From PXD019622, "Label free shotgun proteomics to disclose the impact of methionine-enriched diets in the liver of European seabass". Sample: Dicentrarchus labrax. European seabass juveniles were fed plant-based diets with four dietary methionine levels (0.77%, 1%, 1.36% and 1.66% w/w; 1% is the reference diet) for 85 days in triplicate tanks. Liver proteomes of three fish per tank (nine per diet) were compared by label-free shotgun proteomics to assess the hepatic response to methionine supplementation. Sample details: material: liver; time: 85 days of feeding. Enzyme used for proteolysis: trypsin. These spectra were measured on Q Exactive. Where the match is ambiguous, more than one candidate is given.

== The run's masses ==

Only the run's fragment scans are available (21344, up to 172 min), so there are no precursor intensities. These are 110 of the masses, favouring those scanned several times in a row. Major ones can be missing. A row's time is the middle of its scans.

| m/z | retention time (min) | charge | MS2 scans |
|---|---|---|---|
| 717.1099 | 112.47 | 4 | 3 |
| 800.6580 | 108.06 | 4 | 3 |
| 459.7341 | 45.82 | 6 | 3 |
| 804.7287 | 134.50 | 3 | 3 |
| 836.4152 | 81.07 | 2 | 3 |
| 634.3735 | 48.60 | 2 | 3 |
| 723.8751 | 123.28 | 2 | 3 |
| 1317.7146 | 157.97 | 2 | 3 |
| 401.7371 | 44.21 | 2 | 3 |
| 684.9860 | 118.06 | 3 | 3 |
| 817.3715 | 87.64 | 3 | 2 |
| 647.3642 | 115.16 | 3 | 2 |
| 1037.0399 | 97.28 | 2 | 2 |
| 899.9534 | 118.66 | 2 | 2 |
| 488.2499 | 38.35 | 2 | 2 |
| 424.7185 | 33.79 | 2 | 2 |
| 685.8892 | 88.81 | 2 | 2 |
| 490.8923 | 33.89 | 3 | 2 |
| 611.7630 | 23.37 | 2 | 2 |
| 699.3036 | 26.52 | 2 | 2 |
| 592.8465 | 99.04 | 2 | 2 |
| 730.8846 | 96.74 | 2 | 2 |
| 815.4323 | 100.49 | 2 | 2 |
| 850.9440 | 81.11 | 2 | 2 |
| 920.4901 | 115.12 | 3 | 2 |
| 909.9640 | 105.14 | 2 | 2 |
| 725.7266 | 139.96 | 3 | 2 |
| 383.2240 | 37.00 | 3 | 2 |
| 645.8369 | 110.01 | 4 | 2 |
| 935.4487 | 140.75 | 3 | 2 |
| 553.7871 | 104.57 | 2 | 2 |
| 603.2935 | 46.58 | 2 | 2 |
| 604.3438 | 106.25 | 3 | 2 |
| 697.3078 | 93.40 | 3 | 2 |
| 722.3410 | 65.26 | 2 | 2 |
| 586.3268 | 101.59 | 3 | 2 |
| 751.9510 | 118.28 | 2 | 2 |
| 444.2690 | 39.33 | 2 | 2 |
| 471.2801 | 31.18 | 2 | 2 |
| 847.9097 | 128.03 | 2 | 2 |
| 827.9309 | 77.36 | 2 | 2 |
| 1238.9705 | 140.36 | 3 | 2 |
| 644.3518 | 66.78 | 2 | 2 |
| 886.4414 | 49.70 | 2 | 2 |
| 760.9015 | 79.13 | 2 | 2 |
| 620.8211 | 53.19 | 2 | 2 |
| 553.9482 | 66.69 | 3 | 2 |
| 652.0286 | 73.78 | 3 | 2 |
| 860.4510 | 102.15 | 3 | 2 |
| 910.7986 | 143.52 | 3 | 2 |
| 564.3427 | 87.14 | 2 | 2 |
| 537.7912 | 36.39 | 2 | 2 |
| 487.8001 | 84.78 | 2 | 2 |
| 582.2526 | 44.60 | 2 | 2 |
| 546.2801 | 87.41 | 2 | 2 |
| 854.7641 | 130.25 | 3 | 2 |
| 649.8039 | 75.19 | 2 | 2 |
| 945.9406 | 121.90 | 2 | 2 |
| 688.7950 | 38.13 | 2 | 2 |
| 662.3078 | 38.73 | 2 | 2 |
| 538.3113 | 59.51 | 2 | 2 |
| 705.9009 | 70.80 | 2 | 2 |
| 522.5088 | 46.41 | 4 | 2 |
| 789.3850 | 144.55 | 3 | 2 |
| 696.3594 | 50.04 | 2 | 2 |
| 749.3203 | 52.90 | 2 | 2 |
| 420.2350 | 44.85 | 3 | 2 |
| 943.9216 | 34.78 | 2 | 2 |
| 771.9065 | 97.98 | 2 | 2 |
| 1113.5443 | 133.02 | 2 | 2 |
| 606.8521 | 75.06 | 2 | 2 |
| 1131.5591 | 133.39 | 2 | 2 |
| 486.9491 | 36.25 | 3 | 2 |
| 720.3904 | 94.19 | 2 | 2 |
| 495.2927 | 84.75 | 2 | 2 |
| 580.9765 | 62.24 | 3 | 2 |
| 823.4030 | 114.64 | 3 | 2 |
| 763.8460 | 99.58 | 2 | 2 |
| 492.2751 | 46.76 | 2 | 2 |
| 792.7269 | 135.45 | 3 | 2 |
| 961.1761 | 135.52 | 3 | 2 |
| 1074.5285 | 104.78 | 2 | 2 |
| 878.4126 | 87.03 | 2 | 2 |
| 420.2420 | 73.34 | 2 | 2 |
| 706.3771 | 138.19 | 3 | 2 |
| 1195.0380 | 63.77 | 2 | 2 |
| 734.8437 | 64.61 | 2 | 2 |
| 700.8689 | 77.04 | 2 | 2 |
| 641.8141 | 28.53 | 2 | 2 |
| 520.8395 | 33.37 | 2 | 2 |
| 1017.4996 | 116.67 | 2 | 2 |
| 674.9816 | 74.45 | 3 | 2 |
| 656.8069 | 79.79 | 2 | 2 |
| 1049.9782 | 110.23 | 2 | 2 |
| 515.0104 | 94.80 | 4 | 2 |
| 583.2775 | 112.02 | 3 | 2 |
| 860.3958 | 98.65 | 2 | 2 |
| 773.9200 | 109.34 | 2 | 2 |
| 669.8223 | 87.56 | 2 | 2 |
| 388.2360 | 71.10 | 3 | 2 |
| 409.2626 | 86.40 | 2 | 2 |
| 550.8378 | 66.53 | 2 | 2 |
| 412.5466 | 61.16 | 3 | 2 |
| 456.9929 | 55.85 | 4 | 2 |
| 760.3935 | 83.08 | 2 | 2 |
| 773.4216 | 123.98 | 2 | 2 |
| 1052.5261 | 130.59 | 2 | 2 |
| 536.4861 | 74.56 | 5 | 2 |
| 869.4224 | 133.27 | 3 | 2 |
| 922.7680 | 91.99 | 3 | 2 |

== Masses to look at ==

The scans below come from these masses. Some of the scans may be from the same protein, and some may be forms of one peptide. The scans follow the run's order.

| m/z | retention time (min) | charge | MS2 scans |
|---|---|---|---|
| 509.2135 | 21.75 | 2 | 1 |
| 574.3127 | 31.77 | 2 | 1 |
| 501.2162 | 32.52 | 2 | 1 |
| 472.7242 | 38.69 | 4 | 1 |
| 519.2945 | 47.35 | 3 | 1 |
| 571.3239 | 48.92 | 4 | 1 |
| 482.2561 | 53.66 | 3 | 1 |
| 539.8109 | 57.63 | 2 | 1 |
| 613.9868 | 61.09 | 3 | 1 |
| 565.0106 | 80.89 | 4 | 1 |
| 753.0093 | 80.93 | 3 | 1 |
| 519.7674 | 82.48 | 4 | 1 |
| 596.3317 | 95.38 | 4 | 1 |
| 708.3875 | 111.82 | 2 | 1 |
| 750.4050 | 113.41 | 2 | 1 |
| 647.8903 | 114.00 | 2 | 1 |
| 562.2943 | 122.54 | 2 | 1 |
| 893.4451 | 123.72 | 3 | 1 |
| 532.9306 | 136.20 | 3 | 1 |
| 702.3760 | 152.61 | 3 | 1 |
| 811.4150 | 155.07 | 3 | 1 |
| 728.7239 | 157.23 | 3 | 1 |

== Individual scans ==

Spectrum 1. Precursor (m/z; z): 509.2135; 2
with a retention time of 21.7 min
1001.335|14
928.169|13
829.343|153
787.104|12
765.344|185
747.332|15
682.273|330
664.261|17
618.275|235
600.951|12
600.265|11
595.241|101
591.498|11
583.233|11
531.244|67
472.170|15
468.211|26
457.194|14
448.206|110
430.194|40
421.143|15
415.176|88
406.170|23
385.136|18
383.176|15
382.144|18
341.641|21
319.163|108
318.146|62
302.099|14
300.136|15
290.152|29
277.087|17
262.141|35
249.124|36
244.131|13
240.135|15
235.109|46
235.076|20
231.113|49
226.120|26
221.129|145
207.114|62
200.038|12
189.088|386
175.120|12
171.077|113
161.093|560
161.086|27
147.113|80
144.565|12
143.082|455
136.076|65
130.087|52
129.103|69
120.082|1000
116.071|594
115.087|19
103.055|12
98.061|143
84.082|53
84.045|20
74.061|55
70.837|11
Assignment: STFSM[Oxidation]EGDK
Reliability: 0.99
Source protein: Cellular retinoic acid-binding protein 1 (fabp7a, A0A8P4KRT7)
Fragment matches:
74.061: imm(T)
84.045: imm(E-H2O)
84.082: imm(K-NH3)
120.082: imm(F)
129.103: y1-H2O
130.087: y1-NH3
147.113: y1
161.093: a2
171.077: b2-H2O
189.088: b2
207.114: FS-CO internal
221.129: TF-CO internal
231.113: TF-H2O internal
235.076: SM[Oxidation] internal
235.109: FS internal
244.131: y2-H2O
249.124: TF internal
262.141: y2
277.087: M[Oxidation]E internal
302.099: EGD internal
318.146: b3-H2O
319.163: y3
341.641: y6++
382.144: FSM[Oxidation] internal
383.176: y7-CH4SO++
406.170: y7-H2O++
415.176: y7++
421.143: SM[Oxidation]EG internal
430.194: y4-H2O
448.206: y4
531.244: y5-CH4SO
595.241: y5
618.275: y6-CH4SO
664.261: y6-H2O
682.273: y6
765.344: y7-CH4SO
829.343: y7

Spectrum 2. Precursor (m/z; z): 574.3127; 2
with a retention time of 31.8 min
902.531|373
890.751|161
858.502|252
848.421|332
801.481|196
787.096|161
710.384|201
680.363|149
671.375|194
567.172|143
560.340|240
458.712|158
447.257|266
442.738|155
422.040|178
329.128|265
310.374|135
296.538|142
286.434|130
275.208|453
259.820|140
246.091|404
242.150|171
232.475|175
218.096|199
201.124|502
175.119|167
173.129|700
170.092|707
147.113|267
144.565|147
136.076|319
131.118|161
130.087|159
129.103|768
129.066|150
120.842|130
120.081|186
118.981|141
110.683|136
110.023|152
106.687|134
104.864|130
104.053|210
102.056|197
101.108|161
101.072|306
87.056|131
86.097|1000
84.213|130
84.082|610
Assignment: NMTLQLGDKK
Reliability: 0.99
Source protein: Methylcrotonoyl-CoA carboxylase subunit alpha, mitochondrial (mccc1, A0A8C4HRE8)
Fragment matches:
84.082: imm(K-NH3)
86.097: imm(L/I)
87.056: a1
101.072: imm(Q)
101.108: imm(K)
104.053: imm(M)
129.103: y1-H2O
130.087: y1-NH3
147.113: y1
218.096: a2
246.091: b2
275.208: y2
329.128: b3-H2O
447.257: y4
560.340: y5
671.375: y6-NH3
801.481: y7
902.531: y8

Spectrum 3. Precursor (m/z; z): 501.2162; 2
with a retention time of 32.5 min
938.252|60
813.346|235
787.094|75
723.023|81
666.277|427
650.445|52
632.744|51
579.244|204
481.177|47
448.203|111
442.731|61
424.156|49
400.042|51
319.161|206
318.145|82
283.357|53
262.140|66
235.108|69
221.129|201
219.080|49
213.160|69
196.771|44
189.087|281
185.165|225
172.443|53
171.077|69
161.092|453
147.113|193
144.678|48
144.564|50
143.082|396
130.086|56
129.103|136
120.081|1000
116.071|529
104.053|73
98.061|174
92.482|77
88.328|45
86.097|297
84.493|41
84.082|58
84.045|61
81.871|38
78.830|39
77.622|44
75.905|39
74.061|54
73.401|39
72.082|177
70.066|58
Relative to scan 1, the neutral mass is about 15.99 Da lighter. Shared peaks include that scan's b2, y1, y2, y3 and y4. Shifted by that mass: scan 1's y5 to 579.244, y6 to 666.277, y7 to 813.346.
Assignment: STFSMEGDK
Reliability: 0.99
Source protein: Cellular retinoic acid-binding protein 1 (fabp7a, A0A8P4KRT7)
Fragment matches:
74.061: imm(T)
84.045: imm(E-H2O)
84.082: imm(K-NH3)
104.053: imm(M)
120.081: imm(F)
129.103: y1-H2O
130.086: y1-NH3
147.113: y1
161.092: a2
171.077: b2-H2O
189.087: b2
219.080: SM internal
235.108: FS internal
262.140: y2
318.145: b3-H2O
319.161: y3
448.203: y4
579.244: y5
666.277: y6
813.346: y7

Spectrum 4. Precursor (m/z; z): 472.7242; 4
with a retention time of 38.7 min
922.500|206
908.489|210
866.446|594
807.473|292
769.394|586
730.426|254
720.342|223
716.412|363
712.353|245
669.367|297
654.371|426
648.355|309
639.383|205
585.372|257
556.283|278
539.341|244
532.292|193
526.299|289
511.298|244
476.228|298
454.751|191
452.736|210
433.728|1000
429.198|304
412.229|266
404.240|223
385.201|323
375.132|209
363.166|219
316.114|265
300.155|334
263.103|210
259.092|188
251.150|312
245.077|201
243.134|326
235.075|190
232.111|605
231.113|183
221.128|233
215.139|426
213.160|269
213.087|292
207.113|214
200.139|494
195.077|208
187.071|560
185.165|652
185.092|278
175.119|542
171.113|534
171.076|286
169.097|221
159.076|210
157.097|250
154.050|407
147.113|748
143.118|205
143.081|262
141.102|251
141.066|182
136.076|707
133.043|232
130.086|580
Assignment: LGEEFDETTPDDRHVK
Reliability: 0.99
Source protein: Cellular retinoic acid-binding protein 1 (fabp7a, A0A8P4KRT7)
Fragment matches:
130.086: y1-NH3
143.118: a2
147.113: y1
171.113: b2
300.155: b3
316.114: GEE internal
385.201: y6++
429.198: b4
433.728: y7++
539.341: y4
654.371: y5
720.342: PDDRHV internal
769.394: y6
866.446: y7

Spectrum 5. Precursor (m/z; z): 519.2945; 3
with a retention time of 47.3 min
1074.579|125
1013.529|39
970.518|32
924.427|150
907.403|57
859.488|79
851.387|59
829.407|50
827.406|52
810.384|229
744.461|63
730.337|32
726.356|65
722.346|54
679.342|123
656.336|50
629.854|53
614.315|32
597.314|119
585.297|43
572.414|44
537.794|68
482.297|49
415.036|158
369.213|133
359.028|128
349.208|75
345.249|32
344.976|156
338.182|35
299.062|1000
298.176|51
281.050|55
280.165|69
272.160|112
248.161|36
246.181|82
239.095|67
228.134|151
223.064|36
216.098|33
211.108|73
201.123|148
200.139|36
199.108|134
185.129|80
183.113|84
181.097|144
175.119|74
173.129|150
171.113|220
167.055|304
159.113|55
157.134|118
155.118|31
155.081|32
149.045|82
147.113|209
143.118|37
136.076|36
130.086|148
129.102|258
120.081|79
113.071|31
Assignment: PTVAISQDGDKVVVK
Reliability: 0.99
Source protein: Cellular retinoic acid-binding protein 1 (fabp7a, A0A8P4KRT7)
Fragment matches:
129.102: y1-H2O
130.086: y1-NH3
147.113: y1
171.113: a2
173.129: y3++
181.097: b2-H2O
199.108: b2
246.181: y2
272.160: TVA internal
280.165: b3-H2O
298.176: b3
345.249: y3
369.213: b4
482.297: b5
537.794: y10++
572.414: y5
597.314: b12-H2O++
629.854: y12++
744.461: y7
859.488: y8
970.518: y9-NH3
1074.579: y10

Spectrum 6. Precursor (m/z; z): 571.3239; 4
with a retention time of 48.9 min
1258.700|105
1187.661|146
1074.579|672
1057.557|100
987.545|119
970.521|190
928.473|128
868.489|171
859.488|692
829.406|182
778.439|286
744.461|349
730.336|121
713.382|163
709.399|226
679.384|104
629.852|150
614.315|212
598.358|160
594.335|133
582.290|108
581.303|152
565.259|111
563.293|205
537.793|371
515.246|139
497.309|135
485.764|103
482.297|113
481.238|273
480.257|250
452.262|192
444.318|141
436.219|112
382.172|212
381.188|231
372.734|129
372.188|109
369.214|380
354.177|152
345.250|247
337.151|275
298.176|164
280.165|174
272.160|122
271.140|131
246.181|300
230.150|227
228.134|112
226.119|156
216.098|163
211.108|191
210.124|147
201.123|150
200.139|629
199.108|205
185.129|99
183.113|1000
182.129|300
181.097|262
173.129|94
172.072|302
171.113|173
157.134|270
Relative to scan 5, this peptide measures about 726.40 Da heavier. Recurring here: scan 5's y2, y3, y3++, y7, y8, y10, y10++ and y12++.
Assignment: QVGNVTKPTVAISQDGDKVVVK
Reliability: 0.99
Source protein: Cellular retinoic acid-binding protein 1 (fabp7a, A0A8P4KRT7)
Fragment matches:
157.134: AI-CO internal
171.113: VA internal
172.072: GN internal
173.129: y3++
181.097: PT-H2O internal
183.113: VT-H2O internal
185.129: AI internal
199.108: PT internal
200.139: a2
201.123: VT internal
210.124: b2-H2O
211.108: b2-NH3
216.098: SQ internal
228.134: b2
230.150: TK internal
246.181: y2
271.140: VGN internal
272.160: TVA internal
280.165: PTV-H2O internal
298.176: PTV internal
345.250: y3
369.214: PTVA internal
372.188: GNVT internal
372.734: y7++
381.188: b4-H2O
382.172: b4-NH3
444.318: y4
480.257: b5-H2O
481.238: b5-NH3
482.297: PTVAI internal
485.764: y9-NH3++
537.793: y10++
581.303: b6-H2O
582.290: b6-NH3
594.335: y11++
629.852: y12++
679.384: y13++
709.399: b7-H2O
744.461: y7
778.439: y15++
859.488: y8
970.521: y9-NH3
987.545: y9
1057.557: y10-NH3
1074.579: y10
1187.661: y11
1258.700: y12

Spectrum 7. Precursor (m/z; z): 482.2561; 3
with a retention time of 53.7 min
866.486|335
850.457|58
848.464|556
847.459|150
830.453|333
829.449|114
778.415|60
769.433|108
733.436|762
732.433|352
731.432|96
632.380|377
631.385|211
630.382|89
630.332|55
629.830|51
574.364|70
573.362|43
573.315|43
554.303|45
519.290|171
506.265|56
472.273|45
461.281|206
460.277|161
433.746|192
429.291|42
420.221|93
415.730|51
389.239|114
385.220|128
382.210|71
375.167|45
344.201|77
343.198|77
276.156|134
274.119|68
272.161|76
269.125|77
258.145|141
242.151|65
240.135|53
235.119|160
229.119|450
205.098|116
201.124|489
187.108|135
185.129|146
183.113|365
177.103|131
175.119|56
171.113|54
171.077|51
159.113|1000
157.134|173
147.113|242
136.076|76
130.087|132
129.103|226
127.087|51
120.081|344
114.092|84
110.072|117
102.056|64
Assignment: SVGFSTPHLVSASR
Reliability: 0.99
Source protein: Arsenite methyltransferase (zgc:153372, A0A8C4E4D1)
Fragment matches:
110.072: imm(H)
120.081: imm(F)
159.113: a2
175.119: y1
187.108: b2
240.135: VSA-H2O internal
258.145: VSA internal
385.220: y7++
420.221: y4
433.746: y8++
519.290: y5
629.830: y12++
630.332: y12++ iso1
632.380: y6
769.433: y7
866.486: y8

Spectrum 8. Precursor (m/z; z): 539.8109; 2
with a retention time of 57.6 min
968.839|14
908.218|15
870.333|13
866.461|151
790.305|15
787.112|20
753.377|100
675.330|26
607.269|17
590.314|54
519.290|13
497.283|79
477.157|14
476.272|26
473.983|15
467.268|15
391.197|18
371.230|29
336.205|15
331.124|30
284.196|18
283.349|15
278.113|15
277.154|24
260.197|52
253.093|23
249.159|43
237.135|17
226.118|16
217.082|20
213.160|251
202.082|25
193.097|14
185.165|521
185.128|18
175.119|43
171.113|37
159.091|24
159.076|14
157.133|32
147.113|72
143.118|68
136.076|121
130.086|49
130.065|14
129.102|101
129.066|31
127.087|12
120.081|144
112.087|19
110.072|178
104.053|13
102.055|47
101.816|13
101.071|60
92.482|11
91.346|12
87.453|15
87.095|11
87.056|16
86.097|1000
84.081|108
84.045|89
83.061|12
Assignment: IVIYNSELK
Reliability: 0.99
Source protein: Arsenite methyltransferase (zgc:153372, A0A8C4E4D1)
Fragment matches:
84.045: imm(E-H2O)
84.081: imm(K-NH3)
86.097: imm(L/I)
87.056: imm(N)
102.055: imm(E)
129.102: y1-H2O
130.086: y1-NH3
136.076: imm(Y)
147.113: y1
185.165: a2
202.082: NS internal
213.160: b2
217.082: SE internal
249.159: IY-CO internal
260.197: y2
277.154: IY internal
278.113: YN internal
331.124: NSE internal
371.230: y3-H2O
391.197: IYN internal
476.272: y4
590.314: y5
753.377: y6
866.461: y7

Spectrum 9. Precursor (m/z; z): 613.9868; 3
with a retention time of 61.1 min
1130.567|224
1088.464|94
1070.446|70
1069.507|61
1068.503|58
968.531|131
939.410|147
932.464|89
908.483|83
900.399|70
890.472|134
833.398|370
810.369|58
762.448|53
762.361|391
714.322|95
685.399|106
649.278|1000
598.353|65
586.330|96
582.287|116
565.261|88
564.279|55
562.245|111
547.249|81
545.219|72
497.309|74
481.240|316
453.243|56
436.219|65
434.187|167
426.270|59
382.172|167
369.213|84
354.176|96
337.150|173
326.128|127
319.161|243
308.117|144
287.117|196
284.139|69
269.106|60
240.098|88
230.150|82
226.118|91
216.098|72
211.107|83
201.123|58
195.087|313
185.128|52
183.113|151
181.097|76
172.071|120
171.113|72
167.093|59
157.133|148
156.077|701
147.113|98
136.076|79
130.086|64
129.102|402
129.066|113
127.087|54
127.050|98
Assignment: [Gln->pyro-Glu]-QVGNVTKPTVAISQDGDK
Reliability: 0.99
Source protein: Cellular retinoic acid-binding protein 1 (fabp7a, A0A8P4KRT7)
Fragment matches:
129.102: y1-H2O
130.086: y1-NH3
147.113: y1
157.133: AI-CO internal
171.113: VA internal
172.071: GN internal
183.113: a2
185.128: AI internal
201.123: VT internal
211.107: b2
216.098: SQ internal
230.150: TK internal
319.161: y3
354.176: a4
369.213: PTVA internal
382.172: b4
426.270: VTKP internal
434.187: y4
453.243: a5
481.240: b5
545.219: y5-NH3
562.245: y5
564.279: b6-H2O
565.261: b6-NH3
582.287: b6
649.278: y6
762.361: y7
833.398: y8
890.472: b9-H2O
908.483: b9
932.464: y9
1130.567: y11

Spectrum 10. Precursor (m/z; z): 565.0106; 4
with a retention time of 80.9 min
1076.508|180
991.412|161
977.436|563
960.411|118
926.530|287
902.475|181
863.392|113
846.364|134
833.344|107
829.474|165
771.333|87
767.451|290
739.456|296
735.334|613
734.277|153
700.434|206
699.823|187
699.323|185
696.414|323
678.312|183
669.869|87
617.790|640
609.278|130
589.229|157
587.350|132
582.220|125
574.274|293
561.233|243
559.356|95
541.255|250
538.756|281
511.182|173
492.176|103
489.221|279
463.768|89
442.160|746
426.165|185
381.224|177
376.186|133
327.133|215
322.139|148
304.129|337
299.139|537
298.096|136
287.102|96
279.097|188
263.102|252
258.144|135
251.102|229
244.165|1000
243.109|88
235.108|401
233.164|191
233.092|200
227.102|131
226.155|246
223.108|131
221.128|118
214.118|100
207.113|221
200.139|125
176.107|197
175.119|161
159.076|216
Assignment: YYDFLSAYSAVNQGHC[Carbamidomethyl]HPK
Reliability: 0.99
Source protein: Ornithine aminotransferase (oat, A0A8C4DZL8)
Fragment matches:
159.076: SA internal
207.113: AY-CO internal
214.118: VN internal
223.108: YS-CO internal
226.155: y2-H2O
233.092: YS-H2O internal
235.108: AY internal
243.109: NQ internal
244.165: y2
251.102: YS internal
258.144: SAV internal
263.102: DF internal
279.097: YD internal
298.096: HC[Carbamidomethyl] internal
299.139: a2
304.129: SAY-H2O internal
322.139: SAY internal
327.133: b2
376.186: DFL internal
381.224: y3
426.165: YDF internal
442.160: b3
489.221: y8++
492.176: GHC[Carbamidomethyl]H internal
538.756: y9++
541.255: y4
561.233: a4
574.274: y10++
589.229: b4
609.278: y11-NH3++
617.790: y11++
678.312: y5
699.323: y12++
699.823: y12++ iso1
735.334: y6
771.333: b6-H2O
846.364: y7-NH3
863.392: y7
960.411: y8-NH3
977.436: y8
1076.508: y9

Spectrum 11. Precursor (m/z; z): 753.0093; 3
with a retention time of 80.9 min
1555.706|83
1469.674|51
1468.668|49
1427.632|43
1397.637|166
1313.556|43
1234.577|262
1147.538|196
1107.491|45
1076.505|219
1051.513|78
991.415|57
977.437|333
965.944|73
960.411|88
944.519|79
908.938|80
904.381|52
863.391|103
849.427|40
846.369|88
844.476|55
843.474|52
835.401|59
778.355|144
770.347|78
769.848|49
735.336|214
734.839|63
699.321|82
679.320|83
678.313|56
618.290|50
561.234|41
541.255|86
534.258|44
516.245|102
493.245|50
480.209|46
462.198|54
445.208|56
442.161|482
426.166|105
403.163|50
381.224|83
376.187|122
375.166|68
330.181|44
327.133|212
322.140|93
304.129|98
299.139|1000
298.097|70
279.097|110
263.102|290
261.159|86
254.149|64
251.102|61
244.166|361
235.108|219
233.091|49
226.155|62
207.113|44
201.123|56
Same neutral mass as scan 10, at another charge and at about the same time. The peaks in common include scan 10's y3, y4, y5, y6, y7, y8, y9 and y12++.
Assignment: YYDFLSAYSAVNQGHC[Carbamidomethyl]HPK
Reliability: 0.99
Source protein: Ornithine aminotransferase (oat, A0A8C4DZL8)
Fragment matches:
201.123: LS internal
207.113: AY-CO internal
226.155: y2-H2O
233.091: YS-H2O internal
235.108: AY internal
244.166: y2
251.102: YS internal
261.159: FL internal
263.102: DF internal
279.097: YD internal
298.097: HC[Carbamidomethyl] internal
299.139: a2
304.129: SAY-H2O internal
322.140: SAY internal
327.133: b2
376.187: DFL internal
381.224: y3
426.166: YDF internal
442.161: b3
541.255: y4
678.313: y5
699.321: y12++
734.839: y13++
735.336: y6
769.848: y14-NH3++
770.347: y14-NH3++ iso1
778.355: y14++
846.369: y7-NH3
863.391: y7
960.411: y8-NH3
965.944: y17++
977.437: y8
1076.505: y9
1147.538: y10
1234.577: y11
1397.637: y12
1468.668: y13
1469.674: y13 iso1
1555.706: y14

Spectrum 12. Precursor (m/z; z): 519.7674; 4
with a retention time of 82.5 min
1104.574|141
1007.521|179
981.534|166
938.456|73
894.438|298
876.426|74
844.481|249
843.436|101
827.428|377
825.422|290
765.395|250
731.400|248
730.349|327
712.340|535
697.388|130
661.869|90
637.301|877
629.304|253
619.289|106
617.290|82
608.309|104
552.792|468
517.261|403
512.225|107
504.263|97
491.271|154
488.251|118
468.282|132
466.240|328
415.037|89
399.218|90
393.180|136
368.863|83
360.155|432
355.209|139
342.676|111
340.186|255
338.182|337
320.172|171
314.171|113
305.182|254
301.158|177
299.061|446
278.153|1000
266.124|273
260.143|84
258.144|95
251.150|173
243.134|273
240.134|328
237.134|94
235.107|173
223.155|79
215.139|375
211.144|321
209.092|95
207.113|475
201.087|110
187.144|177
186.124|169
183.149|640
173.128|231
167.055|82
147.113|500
Assignment: SLHQYTLEPLEKPFDMK
Reliability: 0.99
Source protein: Coatomer subunit gamma (copg2, A0A8C4I4I6)
Fragment matches:
147.113: y1
173.128: a2
183.149: PL-CO internal
187.144: TL-CO internal
211.144: PL internal
215.139: TL internal
223.155: LH-CO internal
240.134: EK-H2O internal
243.134: LE internal
251.150: LH internal
258.144: EK internal
260.143: y2-H2O
266.124: HQ internal
278.153: y2
320.172: b3-H2O
338.182: b3
340.186: LEP internal
360.155: PFD internal
368.863: y9+++
393.180: y3
466.240: b4
468.282: PLEK internal
488.251: KPFD internal
504.263: y8++
552.792: y9++
608.309: y10-H2O++
619.289: y5-H2O
629.304: b5
637.301: y5
712.340: b6-H2O
730.349: b6
765.395: y6
825.422: b7-H2O
843.436: b7
876.426: y7-H2O
894.438: y7
1007.521: y8
1104.574: y9

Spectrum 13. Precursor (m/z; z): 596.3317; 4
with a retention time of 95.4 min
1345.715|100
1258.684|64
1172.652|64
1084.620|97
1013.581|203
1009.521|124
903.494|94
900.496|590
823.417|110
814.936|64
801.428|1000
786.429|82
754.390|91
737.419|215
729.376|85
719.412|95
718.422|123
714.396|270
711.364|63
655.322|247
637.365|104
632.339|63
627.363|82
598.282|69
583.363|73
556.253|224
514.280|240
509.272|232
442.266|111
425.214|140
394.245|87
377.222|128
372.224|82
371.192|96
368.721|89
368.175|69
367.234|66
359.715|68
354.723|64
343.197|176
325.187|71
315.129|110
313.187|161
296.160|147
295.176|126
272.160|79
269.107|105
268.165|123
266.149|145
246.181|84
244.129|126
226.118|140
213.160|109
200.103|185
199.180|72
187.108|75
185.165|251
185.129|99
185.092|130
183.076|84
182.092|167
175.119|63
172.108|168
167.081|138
Assignment: QAIVDKVPSVSSSALVSSLHMVK
Reliability: 0.99
Source protein: Coatomer subunit gamma (copg2, A0A8C4I4I6)
Fragment matches:
167.081: PS-H2O internal
172.108: a2
182.092: b2-H2O
183.076: b2-NH3
185.092: PS internal
185.129: AI internal
185.165: IV-CO internal
187.108: SV internal
200.103: b2
213.160: IV internal
244.129: DK internal
246.181: y2
269.107: HM internal
272.160: SAL internal
295.176: b3-H2O
296.160: b3-NH3
313.187: b3
343.197: VDK internal
368.175: HMV internal
368.721: b7-H2O++
371.192: PSVS internal
377.222: y3
394.245: b4-H2O
425.214: SSLH internal
442.266: VDKV internal
509.272: b5-H2O
514.280: y4
627.363: y5
637.365: b6-H2O
714.396: y6
737.419: b7-NH3
801.428: y7
814.936: y16++
900.496: y8
1013.581: y9
1084.620: y10
1258.684: y12
1345.715: y13

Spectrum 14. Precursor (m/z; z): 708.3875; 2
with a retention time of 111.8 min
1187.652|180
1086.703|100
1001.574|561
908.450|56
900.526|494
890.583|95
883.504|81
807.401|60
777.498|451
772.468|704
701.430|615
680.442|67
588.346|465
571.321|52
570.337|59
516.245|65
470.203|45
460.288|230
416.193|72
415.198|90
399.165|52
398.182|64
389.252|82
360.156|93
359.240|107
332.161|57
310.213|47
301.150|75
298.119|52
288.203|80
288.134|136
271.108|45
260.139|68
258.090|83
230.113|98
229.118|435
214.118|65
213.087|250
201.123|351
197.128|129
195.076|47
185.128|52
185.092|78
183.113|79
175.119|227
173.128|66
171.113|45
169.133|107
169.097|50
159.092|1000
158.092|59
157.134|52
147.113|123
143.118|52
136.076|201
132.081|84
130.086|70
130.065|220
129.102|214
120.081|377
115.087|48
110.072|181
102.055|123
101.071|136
Assignment: VEWTQAIQTALR
Reliability: 0.99
Source protein: PH domain-containing protein (def6c, A0A8P4GMD6)
Fragment matches:
101.071: imm(Q)
102.055: imm(E)
157.134: AI-CO internal
158.092: y1-NH3
159.092: imm(W)
175.119: y1
185.128: AI internal
201.123: a2
229.118: b2
230.113: TQ internal
260.139: WT-CO internal
288.134: WT internal
288.203: y2
301.150: TQA internal
359.240: y3
398.182: WTQ-H2O internal
415.198: b3
416.193: WTQ internal
460.288: y4
516.245: b4
570.337: y5-H2O
571.321: y5-NH3
588.346: y5
701.430: y6
772.468: y7
883.504: y8-NH3
900.526: y8
1001.574: y9
1187.652: y10

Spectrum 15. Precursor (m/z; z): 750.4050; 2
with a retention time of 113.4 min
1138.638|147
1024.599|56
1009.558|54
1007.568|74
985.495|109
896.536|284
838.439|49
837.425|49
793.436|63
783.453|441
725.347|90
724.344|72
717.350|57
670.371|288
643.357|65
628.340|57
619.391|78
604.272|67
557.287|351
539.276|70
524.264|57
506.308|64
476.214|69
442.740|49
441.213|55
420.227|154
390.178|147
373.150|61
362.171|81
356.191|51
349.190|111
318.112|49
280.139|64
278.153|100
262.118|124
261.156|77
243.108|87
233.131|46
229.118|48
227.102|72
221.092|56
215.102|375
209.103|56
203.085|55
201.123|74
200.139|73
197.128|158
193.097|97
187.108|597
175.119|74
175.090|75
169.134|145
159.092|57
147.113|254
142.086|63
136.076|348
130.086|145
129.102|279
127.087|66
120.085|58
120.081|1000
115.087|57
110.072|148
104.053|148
Assignment: DVFNQLLIHAAMK
Reliability: 0.99
Source protein: Tetratricopeptide repeat protein 38 (ttc38, A0A8P4K8A1)
Fragment matches:
104.053: imm(M)
110.072: imm(H)
120.081: imm(F)
129.102: y1-H2O
130.086: y1-NH3
147.113: y1
175.090: AM-CO internal
187.108: a2
203.085: AM internal
209.103: HA internal
215.102: b2
243.108: NQ internal
262.118: FN internal
278.153: y2
280.139: HAA internal
349.190: y3
356.191: NQL internal
362.171: b3
390.178: FNQ internal
420.227: y4
476.214: b4
557.287: y5
604.272: b5
643.357: y11++
670.371: y6
717.350: b6
783.453: y7
896.536: y8
1007.568: y9-NH3
1024.599: y9
1138.638: y10

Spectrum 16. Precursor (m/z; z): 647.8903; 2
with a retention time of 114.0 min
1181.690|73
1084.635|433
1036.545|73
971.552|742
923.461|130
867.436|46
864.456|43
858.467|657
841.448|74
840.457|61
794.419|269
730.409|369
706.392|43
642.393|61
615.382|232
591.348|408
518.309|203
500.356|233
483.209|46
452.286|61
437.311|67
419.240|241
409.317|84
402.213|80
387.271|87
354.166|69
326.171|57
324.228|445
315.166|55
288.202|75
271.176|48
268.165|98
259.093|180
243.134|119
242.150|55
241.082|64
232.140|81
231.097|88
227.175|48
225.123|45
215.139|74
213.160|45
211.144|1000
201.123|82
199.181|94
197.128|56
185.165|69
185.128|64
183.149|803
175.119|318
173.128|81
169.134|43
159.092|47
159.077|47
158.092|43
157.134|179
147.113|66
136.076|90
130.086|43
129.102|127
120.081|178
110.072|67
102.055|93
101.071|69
Assignment: LPLLQDDIVLR
Reliability: 0.99
Source protein: Methylcrotonoyl-CoA carboxylase subunit alpha, mitochondrial (mccc1, A0A8C4HRE8)
Fragment matches:
101.071: imm(Q)
158.092: y1-NH3
175.119: y1
183.149: a2
185.165: IV-CO internal
199.181: LL-CO internal
211.144: b2
213.160: IV internal
227.175: LL internal
242.150: LQ internal
271.176: y2-NH3
288.202: y2
324.228: b3
387.271: y3
409.317: a4
437.311: b4
452.286: PLLQ internal
500.356: y4
591.348: y10++
615.382: y5
730.409: y6
840.457: y7-H2O
841.448: y7-NH3
858.467: y7
971.552: y8
1084.635: y9
1181.690: y10

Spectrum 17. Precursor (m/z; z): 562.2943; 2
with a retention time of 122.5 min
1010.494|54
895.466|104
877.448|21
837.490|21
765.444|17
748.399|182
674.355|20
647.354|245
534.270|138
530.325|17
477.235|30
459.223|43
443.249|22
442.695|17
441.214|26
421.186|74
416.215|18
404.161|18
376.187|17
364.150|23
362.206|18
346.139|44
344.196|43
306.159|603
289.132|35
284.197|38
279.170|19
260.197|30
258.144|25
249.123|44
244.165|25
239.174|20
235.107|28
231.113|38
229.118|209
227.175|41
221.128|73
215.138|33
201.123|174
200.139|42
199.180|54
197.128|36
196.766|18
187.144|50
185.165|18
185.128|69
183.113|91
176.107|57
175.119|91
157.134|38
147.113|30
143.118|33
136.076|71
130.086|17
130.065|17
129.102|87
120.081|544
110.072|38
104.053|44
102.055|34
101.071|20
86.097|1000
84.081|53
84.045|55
Assignment: LDFTLIDMR
Reliability: 0.99
Source protein: Ferroptosis suppressor protein 1 (aifm2, A0A8C4I1C3)
Fragment matches:
86.097: imm(L/I)
104.053: imm(M)
120.081: imm(F)
175.119: y1
187.144: TL-CO internal
197.128: TL-H2O internal
199.180: LI-CO internal
201.123: a2
215.138: TL internal
221.128: FT-CO internal
227.175: LI internal
229.118: b2
231.113: FT-H2O internal
249.123: FT internal
289.132: y2-NH3
306.159: y2
344.196: FTL-H2O internal
346.139: DFT-H2O internal
362.206: FTL internal
364.150: DFT internal
376.187: b3
404.161: y3-NH3
421.186: y3
443.249: TLID internal
459.223: b4-H2O
477.235: b4
534.270: y4
647.354: y5
748.399: y6
895.466: y7
1010.494: y8

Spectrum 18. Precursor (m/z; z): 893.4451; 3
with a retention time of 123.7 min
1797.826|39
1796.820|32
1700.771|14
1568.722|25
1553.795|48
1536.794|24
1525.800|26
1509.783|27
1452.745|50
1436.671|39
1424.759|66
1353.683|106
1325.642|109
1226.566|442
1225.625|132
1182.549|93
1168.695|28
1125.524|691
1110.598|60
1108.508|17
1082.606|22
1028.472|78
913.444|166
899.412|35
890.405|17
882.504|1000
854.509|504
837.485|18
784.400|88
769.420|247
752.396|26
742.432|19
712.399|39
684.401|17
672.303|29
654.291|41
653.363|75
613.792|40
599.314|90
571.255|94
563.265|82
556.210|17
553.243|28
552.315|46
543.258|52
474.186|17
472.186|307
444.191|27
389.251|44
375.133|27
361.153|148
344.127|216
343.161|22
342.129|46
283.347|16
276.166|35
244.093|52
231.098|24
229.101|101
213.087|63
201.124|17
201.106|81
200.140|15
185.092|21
Assignment: RLEAELGIPMDQVTPDEMTYLTR
Reliability: 0.99
Source protein: isopentenyl-diphosphate Delta-isomerase (idi1, A0A8P4G3Q9)
Fragment matches:
185.092: PD-CO internal
201.106: PM-CO internal
201.124: VT internal
213.087: PD internal
229.101: PM internal
244.093: DQ internal
276.166: y2
342.129: PDE internal
343.161: DQV internal
344.127: PMD internal
375.133: MDQ internal
389.251: y3
472.186: PMDQ internal
552.315: y4
563.265: y9++
571.255: PMDQV internal
599.314: b5
613.792: y10++
653.363: y5
672.303: PMDQVT internal
684.401: a6
712.399: b6
752.396: b7-NH3
769.420: b7
784.400: y6
854.509: a8
882.504: b8
890.405: y15-NH3++
913.444: y7
1028.472: y8
1082.606: a10
1108.508: y9-NH3
1110.598: b10
1125.524: y9
1225.625: b11
1226.566: y10
1325.642: y11
1353.683: b12
1424.759: a13
1436.671: y12-NH3
1452.745: b13
1525.800: a14
1553.795: b14
1568.722: y13
1796.820: y15
1797.826: y15 iso1

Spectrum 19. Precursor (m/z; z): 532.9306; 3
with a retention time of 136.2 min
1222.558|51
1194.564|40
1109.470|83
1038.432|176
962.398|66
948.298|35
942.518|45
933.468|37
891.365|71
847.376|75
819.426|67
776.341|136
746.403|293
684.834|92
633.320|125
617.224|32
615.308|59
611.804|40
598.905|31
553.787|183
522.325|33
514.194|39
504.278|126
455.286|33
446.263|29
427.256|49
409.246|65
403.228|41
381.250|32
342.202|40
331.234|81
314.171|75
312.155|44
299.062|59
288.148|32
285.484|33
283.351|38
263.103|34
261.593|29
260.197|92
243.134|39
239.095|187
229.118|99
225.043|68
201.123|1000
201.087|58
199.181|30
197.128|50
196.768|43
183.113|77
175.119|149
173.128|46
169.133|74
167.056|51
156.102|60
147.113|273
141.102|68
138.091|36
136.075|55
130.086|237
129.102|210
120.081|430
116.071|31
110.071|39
Assignment: DLFDMRPFEDALK
Reliability: 0.99
Source protein: SHC (Src homology 2 domain containing) transforming protein 2 (shc2, A0A8C4DHE1)
Fragment matches:
120.081: imm(F)
129.102: y1-H2O
130.086: y1-NH3
147.113: y1
201.123: a2
229.118: b2
260.197: y2
263.103: FD internal
288.148: MR internal
331.234: y3
446.263: y4
553.787: y9++
684.834: y11++
819.426: y7

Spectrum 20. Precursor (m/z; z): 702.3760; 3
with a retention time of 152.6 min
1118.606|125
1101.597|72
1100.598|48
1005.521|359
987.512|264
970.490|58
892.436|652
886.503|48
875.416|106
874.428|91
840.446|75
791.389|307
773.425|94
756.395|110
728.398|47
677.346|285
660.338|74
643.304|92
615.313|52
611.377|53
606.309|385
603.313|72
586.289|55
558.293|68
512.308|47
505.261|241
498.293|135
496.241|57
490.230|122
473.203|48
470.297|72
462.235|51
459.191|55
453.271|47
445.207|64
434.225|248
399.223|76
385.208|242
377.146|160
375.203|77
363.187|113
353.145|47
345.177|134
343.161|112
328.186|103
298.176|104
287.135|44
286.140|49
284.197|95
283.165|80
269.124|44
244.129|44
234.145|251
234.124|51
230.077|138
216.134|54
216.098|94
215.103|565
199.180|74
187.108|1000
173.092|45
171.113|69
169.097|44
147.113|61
Assignment: unassigned

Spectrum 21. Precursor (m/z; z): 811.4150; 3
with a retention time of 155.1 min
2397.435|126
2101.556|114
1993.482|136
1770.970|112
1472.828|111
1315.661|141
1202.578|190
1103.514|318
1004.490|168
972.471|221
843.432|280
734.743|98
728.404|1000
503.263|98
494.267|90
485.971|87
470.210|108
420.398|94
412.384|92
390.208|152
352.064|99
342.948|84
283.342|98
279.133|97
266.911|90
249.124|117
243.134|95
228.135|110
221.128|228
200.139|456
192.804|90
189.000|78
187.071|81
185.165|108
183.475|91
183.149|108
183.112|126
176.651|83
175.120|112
Assignment: NIFQMLQELLVMEDPLQSQR
Reliability: 0.99
Source protein: Ubiquitin carboxyl-terminal hydrolase 24 (usp24, A0A8C4DYD5)
Fragment matches:
175.120: y1
200.139: a2
228.135: b2
243.134: EL internal
390.208: y3
503.263: b4
728.404: y6
843.432: y7
972.471: y8
1004.490: b8
1103.514: y9
1202.578: y10
1315.661: y11

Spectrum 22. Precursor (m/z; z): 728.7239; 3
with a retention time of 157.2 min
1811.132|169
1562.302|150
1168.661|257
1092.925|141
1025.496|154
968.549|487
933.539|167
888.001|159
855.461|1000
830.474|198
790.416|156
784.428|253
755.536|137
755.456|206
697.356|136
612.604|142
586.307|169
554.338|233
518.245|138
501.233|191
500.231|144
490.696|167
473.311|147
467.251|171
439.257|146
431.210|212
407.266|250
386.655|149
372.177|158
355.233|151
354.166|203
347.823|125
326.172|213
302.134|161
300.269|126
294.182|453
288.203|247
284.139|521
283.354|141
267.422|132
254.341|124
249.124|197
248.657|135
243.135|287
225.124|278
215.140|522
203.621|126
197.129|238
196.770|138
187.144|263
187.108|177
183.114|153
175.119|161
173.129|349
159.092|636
Assignment: ELEITPWFSLIAETFLFK
Reliability: 0.99
Source protein: isopentenyl-diphosphate Delta-isomerase (idi1, A0A8P4G3Q9)
Fragment matches:
159.092: imm(W)
215.140: a2
225.124: b2-H2O
243.135: b2
249.124: TF internal
284.139: PW internal
294.182: y2
302.134: AET internal
354.166: b3-H2O
372.177: b3
407.266: y3
431.210: PWF internal
467.251: b4-H2O
518.245: PWFS internal
554.338: y4
586.307: b5
784.428: y6
855.461: y7
968.549: y8
1168.661: y10

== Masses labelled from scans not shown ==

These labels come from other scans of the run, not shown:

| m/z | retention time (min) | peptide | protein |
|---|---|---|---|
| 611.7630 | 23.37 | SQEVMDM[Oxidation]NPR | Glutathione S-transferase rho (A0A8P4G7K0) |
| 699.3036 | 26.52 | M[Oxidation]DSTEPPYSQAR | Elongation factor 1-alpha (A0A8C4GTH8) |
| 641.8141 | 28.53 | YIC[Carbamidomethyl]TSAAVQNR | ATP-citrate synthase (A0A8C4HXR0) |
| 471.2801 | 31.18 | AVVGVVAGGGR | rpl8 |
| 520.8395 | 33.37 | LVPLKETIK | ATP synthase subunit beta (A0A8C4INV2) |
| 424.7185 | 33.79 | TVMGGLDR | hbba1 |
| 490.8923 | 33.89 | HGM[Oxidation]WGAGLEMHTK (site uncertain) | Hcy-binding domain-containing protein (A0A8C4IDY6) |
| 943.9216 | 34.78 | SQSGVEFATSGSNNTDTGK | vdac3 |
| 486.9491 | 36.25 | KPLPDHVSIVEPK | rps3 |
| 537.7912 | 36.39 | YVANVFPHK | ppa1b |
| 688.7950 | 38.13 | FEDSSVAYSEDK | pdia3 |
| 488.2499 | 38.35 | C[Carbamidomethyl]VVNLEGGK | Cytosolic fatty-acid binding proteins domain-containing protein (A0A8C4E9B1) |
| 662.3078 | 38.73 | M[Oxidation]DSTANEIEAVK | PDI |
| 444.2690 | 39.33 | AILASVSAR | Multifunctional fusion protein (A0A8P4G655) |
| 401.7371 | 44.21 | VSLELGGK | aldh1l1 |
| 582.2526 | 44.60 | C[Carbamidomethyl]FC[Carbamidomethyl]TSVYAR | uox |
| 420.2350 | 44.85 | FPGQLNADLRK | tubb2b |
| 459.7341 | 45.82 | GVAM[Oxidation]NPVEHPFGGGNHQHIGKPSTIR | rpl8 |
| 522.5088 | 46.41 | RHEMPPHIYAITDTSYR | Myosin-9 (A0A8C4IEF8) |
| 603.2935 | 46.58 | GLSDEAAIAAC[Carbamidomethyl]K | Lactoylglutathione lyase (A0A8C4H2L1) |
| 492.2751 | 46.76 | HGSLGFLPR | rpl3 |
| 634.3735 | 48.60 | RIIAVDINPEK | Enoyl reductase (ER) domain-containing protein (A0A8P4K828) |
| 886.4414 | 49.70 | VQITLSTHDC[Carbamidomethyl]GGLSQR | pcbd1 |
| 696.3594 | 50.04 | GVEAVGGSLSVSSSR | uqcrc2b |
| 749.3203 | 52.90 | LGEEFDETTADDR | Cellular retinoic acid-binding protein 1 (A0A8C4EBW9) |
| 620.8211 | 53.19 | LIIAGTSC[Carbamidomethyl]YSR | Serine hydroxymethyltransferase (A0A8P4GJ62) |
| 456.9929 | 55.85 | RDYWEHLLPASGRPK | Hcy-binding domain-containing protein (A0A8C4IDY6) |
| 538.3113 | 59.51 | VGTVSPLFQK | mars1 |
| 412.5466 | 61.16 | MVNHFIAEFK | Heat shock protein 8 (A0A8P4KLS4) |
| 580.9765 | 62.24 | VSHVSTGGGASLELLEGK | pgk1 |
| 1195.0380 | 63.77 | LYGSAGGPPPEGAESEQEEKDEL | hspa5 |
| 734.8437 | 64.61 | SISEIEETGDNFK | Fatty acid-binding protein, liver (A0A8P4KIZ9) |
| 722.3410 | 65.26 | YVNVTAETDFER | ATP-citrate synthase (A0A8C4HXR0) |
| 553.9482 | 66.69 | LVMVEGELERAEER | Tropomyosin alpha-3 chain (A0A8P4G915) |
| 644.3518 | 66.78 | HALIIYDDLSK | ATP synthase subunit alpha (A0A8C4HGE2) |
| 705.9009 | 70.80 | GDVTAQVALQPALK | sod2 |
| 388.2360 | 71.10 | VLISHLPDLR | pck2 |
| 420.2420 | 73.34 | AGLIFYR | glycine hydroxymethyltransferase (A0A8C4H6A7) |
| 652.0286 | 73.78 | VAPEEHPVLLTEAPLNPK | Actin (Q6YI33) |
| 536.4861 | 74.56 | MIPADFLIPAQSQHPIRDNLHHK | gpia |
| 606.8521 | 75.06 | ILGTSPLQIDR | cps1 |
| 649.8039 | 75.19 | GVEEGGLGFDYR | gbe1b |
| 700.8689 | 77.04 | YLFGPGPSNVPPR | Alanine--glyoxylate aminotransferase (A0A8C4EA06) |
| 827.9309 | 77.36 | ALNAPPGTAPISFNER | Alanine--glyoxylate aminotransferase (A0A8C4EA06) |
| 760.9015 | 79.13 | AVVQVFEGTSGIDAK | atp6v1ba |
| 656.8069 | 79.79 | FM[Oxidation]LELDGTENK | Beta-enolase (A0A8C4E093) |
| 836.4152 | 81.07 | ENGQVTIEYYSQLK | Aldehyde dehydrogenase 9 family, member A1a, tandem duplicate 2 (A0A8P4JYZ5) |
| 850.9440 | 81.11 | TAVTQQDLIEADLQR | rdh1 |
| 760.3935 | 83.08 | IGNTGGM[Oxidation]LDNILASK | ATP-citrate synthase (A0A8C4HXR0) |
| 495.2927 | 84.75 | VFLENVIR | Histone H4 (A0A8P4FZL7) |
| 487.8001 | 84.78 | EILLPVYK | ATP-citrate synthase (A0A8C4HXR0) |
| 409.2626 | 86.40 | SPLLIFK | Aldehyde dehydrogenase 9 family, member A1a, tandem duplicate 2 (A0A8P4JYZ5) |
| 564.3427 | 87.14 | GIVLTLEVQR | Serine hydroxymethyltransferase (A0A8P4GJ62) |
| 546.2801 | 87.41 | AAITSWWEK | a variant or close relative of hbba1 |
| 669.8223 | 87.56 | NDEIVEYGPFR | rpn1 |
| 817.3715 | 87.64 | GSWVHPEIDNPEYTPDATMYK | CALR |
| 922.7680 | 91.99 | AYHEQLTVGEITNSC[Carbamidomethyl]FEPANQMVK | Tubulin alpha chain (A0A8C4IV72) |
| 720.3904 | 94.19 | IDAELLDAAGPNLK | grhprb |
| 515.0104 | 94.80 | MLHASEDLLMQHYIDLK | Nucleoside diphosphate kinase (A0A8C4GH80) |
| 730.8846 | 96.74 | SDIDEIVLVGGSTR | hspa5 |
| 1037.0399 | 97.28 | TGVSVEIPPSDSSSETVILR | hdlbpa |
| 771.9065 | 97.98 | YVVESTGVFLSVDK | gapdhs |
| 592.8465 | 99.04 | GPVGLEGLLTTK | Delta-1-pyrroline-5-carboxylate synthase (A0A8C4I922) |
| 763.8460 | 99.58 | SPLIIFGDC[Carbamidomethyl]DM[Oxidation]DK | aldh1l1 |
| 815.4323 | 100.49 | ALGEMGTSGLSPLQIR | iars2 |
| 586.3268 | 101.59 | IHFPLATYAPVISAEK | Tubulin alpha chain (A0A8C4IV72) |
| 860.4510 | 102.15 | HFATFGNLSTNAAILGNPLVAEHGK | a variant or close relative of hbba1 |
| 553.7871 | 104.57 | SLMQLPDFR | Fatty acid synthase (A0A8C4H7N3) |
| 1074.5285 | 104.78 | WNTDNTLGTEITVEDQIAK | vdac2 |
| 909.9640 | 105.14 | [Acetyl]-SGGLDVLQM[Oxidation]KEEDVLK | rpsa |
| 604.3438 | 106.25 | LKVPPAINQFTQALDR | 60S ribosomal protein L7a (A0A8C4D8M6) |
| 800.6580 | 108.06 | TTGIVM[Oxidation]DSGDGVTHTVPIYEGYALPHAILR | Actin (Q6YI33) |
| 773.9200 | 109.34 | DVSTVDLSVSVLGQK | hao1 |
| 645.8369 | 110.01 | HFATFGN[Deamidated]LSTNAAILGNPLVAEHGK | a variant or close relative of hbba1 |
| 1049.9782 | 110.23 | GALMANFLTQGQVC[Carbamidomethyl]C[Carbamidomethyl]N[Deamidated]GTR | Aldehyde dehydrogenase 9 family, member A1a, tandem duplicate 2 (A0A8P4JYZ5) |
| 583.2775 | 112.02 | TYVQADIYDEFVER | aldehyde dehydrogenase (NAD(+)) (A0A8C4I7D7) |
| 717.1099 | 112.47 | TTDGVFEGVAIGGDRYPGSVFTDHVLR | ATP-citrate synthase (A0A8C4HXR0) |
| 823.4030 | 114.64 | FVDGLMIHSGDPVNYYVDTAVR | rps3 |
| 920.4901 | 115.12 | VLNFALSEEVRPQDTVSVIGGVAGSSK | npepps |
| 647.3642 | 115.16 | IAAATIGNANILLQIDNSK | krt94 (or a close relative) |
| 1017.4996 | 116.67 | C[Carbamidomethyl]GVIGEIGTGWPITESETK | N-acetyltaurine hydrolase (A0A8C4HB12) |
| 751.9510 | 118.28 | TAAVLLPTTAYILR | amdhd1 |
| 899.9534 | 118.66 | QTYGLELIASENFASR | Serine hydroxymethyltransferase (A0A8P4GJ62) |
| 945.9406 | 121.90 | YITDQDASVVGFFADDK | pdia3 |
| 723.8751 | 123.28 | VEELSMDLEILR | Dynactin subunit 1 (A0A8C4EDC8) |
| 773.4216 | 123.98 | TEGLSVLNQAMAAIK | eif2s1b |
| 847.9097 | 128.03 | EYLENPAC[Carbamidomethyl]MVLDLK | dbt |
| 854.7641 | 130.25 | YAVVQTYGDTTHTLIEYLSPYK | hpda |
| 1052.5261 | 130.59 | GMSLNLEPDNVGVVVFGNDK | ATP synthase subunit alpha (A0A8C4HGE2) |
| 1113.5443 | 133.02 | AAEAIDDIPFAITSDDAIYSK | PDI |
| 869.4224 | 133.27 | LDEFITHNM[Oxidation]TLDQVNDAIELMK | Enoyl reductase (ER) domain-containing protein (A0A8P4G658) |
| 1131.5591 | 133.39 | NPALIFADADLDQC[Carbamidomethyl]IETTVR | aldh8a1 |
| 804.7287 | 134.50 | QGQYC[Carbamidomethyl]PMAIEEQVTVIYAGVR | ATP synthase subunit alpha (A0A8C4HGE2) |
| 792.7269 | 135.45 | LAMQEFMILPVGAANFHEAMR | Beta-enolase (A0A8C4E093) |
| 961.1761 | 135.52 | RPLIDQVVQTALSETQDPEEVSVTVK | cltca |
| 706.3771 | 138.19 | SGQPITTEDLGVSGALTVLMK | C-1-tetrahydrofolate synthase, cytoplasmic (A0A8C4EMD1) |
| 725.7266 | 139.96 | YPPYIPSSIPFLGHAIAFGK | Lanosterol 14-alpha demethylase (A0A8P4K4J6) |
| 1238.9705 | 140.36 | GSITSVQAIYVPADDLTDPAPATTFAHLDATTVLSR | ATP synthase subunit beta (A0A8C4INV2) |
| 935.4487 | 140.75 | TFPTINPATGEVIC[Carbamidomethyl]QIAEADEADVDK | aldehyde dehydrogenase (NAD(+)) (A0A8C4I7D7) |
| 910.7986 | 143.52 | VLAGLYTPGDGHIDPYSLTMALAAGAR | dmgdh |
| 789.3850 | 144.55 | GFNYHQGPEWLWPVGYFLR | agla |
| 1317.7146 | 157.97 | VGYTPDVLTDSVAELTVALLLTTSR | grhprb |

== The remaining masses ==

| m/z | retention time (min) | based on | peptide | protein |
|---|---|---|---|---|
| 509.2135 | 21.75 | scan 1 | STFSM[Oxidation]EGDK | fabp7a |
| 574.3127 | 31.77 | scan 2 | NMTLQLGDKK | mccc1 |
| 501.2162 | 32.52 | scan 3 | STFSMEGDK | fabp7a |
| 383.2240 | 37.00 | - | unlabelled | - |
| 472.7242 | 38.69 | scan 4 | LGEEFDETTPDDRHVK | fabp7a |
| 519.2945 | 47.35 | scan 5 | PTVAISQDGDKVVVK | fabp7a |
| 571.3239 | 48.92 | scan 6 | QVGNVTKPTVAISQDGDKVVVK | fabp7a |
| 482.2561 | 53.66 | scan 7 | SVGFSTPHLVSASR | Arsenite methyltransferase (A0A8C4E4D1) |
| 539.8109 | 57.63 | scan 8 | IVIYNSELK | Arsenite methyltransferase (A0A8C4E4D1) |
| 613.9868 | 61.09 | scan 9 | [Gln->pyro-Glu]-QVGNVTKPTVAISQDGDK | fabp7a |
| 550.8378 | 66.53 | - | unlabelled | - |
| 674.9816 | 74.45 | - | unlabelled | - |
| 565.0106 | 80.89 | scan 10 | YYDFLSAYSAVNQGHC[Carbamidomethyl]HPK | oat |
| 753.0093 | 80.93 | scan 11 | YYDFLSAYSAVNQGHC[Carbamidomethyl]HPK | oat |
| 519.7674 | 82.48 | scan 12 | SLHQYTLEPLEKPFDMK | copg2 |
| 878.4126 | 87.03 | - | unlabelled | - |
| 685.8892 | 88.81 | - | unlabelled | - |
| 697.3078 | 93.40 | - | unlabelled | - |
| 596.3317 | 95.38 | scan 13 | QAIVDKVPSVSSSALVSSLHMVK | copg2 |
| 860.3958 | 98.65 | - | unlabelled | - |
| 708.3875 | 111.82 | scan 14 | VEWTQAIQTALR | def6c |
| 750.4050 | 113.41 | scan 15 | DVFNQLLIHAAMK | ttc38 |
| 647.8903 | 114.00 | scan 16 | LPLLQDDIVLR | mccc1 |
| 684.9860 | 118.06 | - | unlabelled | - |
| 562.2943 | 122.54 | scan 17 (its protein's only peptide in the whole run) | LDFTLIDMR | aifm2 (rests on one peptide) |
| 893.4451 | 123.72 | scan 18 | RLEAELGIPMDQVTPDEMTYLTR | idi1 |
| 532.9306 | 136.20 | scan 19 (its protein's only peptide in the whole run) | DLFDMRPFEDALK | shc2 (rests on one peptide) |
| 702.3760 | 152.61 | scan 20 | unlabelled | - |
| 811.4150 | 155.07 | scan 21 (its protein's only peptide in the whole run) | NIFQMLQELLVMEDPLQSQR | usp24 (rests on one peptide) |
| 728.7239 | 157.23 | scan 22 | ELEITPWFSLIAETFLFK | idi1 |

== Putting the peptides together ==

- Scans 1, 3, 4, 5, 6 and 9: 5 peptides of Cellular retinoic acid-binding protein 1 (fabp7a, A0A8P4KRT7). These scans cover residues 32-53 and 67-91 of its 132 residues.
- Scans 2 and 16: 2 peptides of Methylcrotonoyl-CoA carboxylase subunit alpha, mitochondrial (mccc1, A0A8C4HRE8). These scans cover residues 357-367 and 541-550 of its 717 residues.
- Scans 7 and 8: 2 peptides of Arsenite methyltransferase (zgc:153372, A0A8C4E4D1). These scans cover residues 222-244 of its 361 residues.
- Scans 12 and 13: 2 peptides of Coatomer subunit gamma (copg2, A0A8C4I4I6). These scans cover residues 196-218 and 611-627 of its 923 residues.
- Scans 18 and 22: 2 peptides of isopentenyl-diphosphate Delta-isomerase (idi1, A0A8P4G3Q9). These scans cover residues 211-233 and 290-307 of its 327 residues.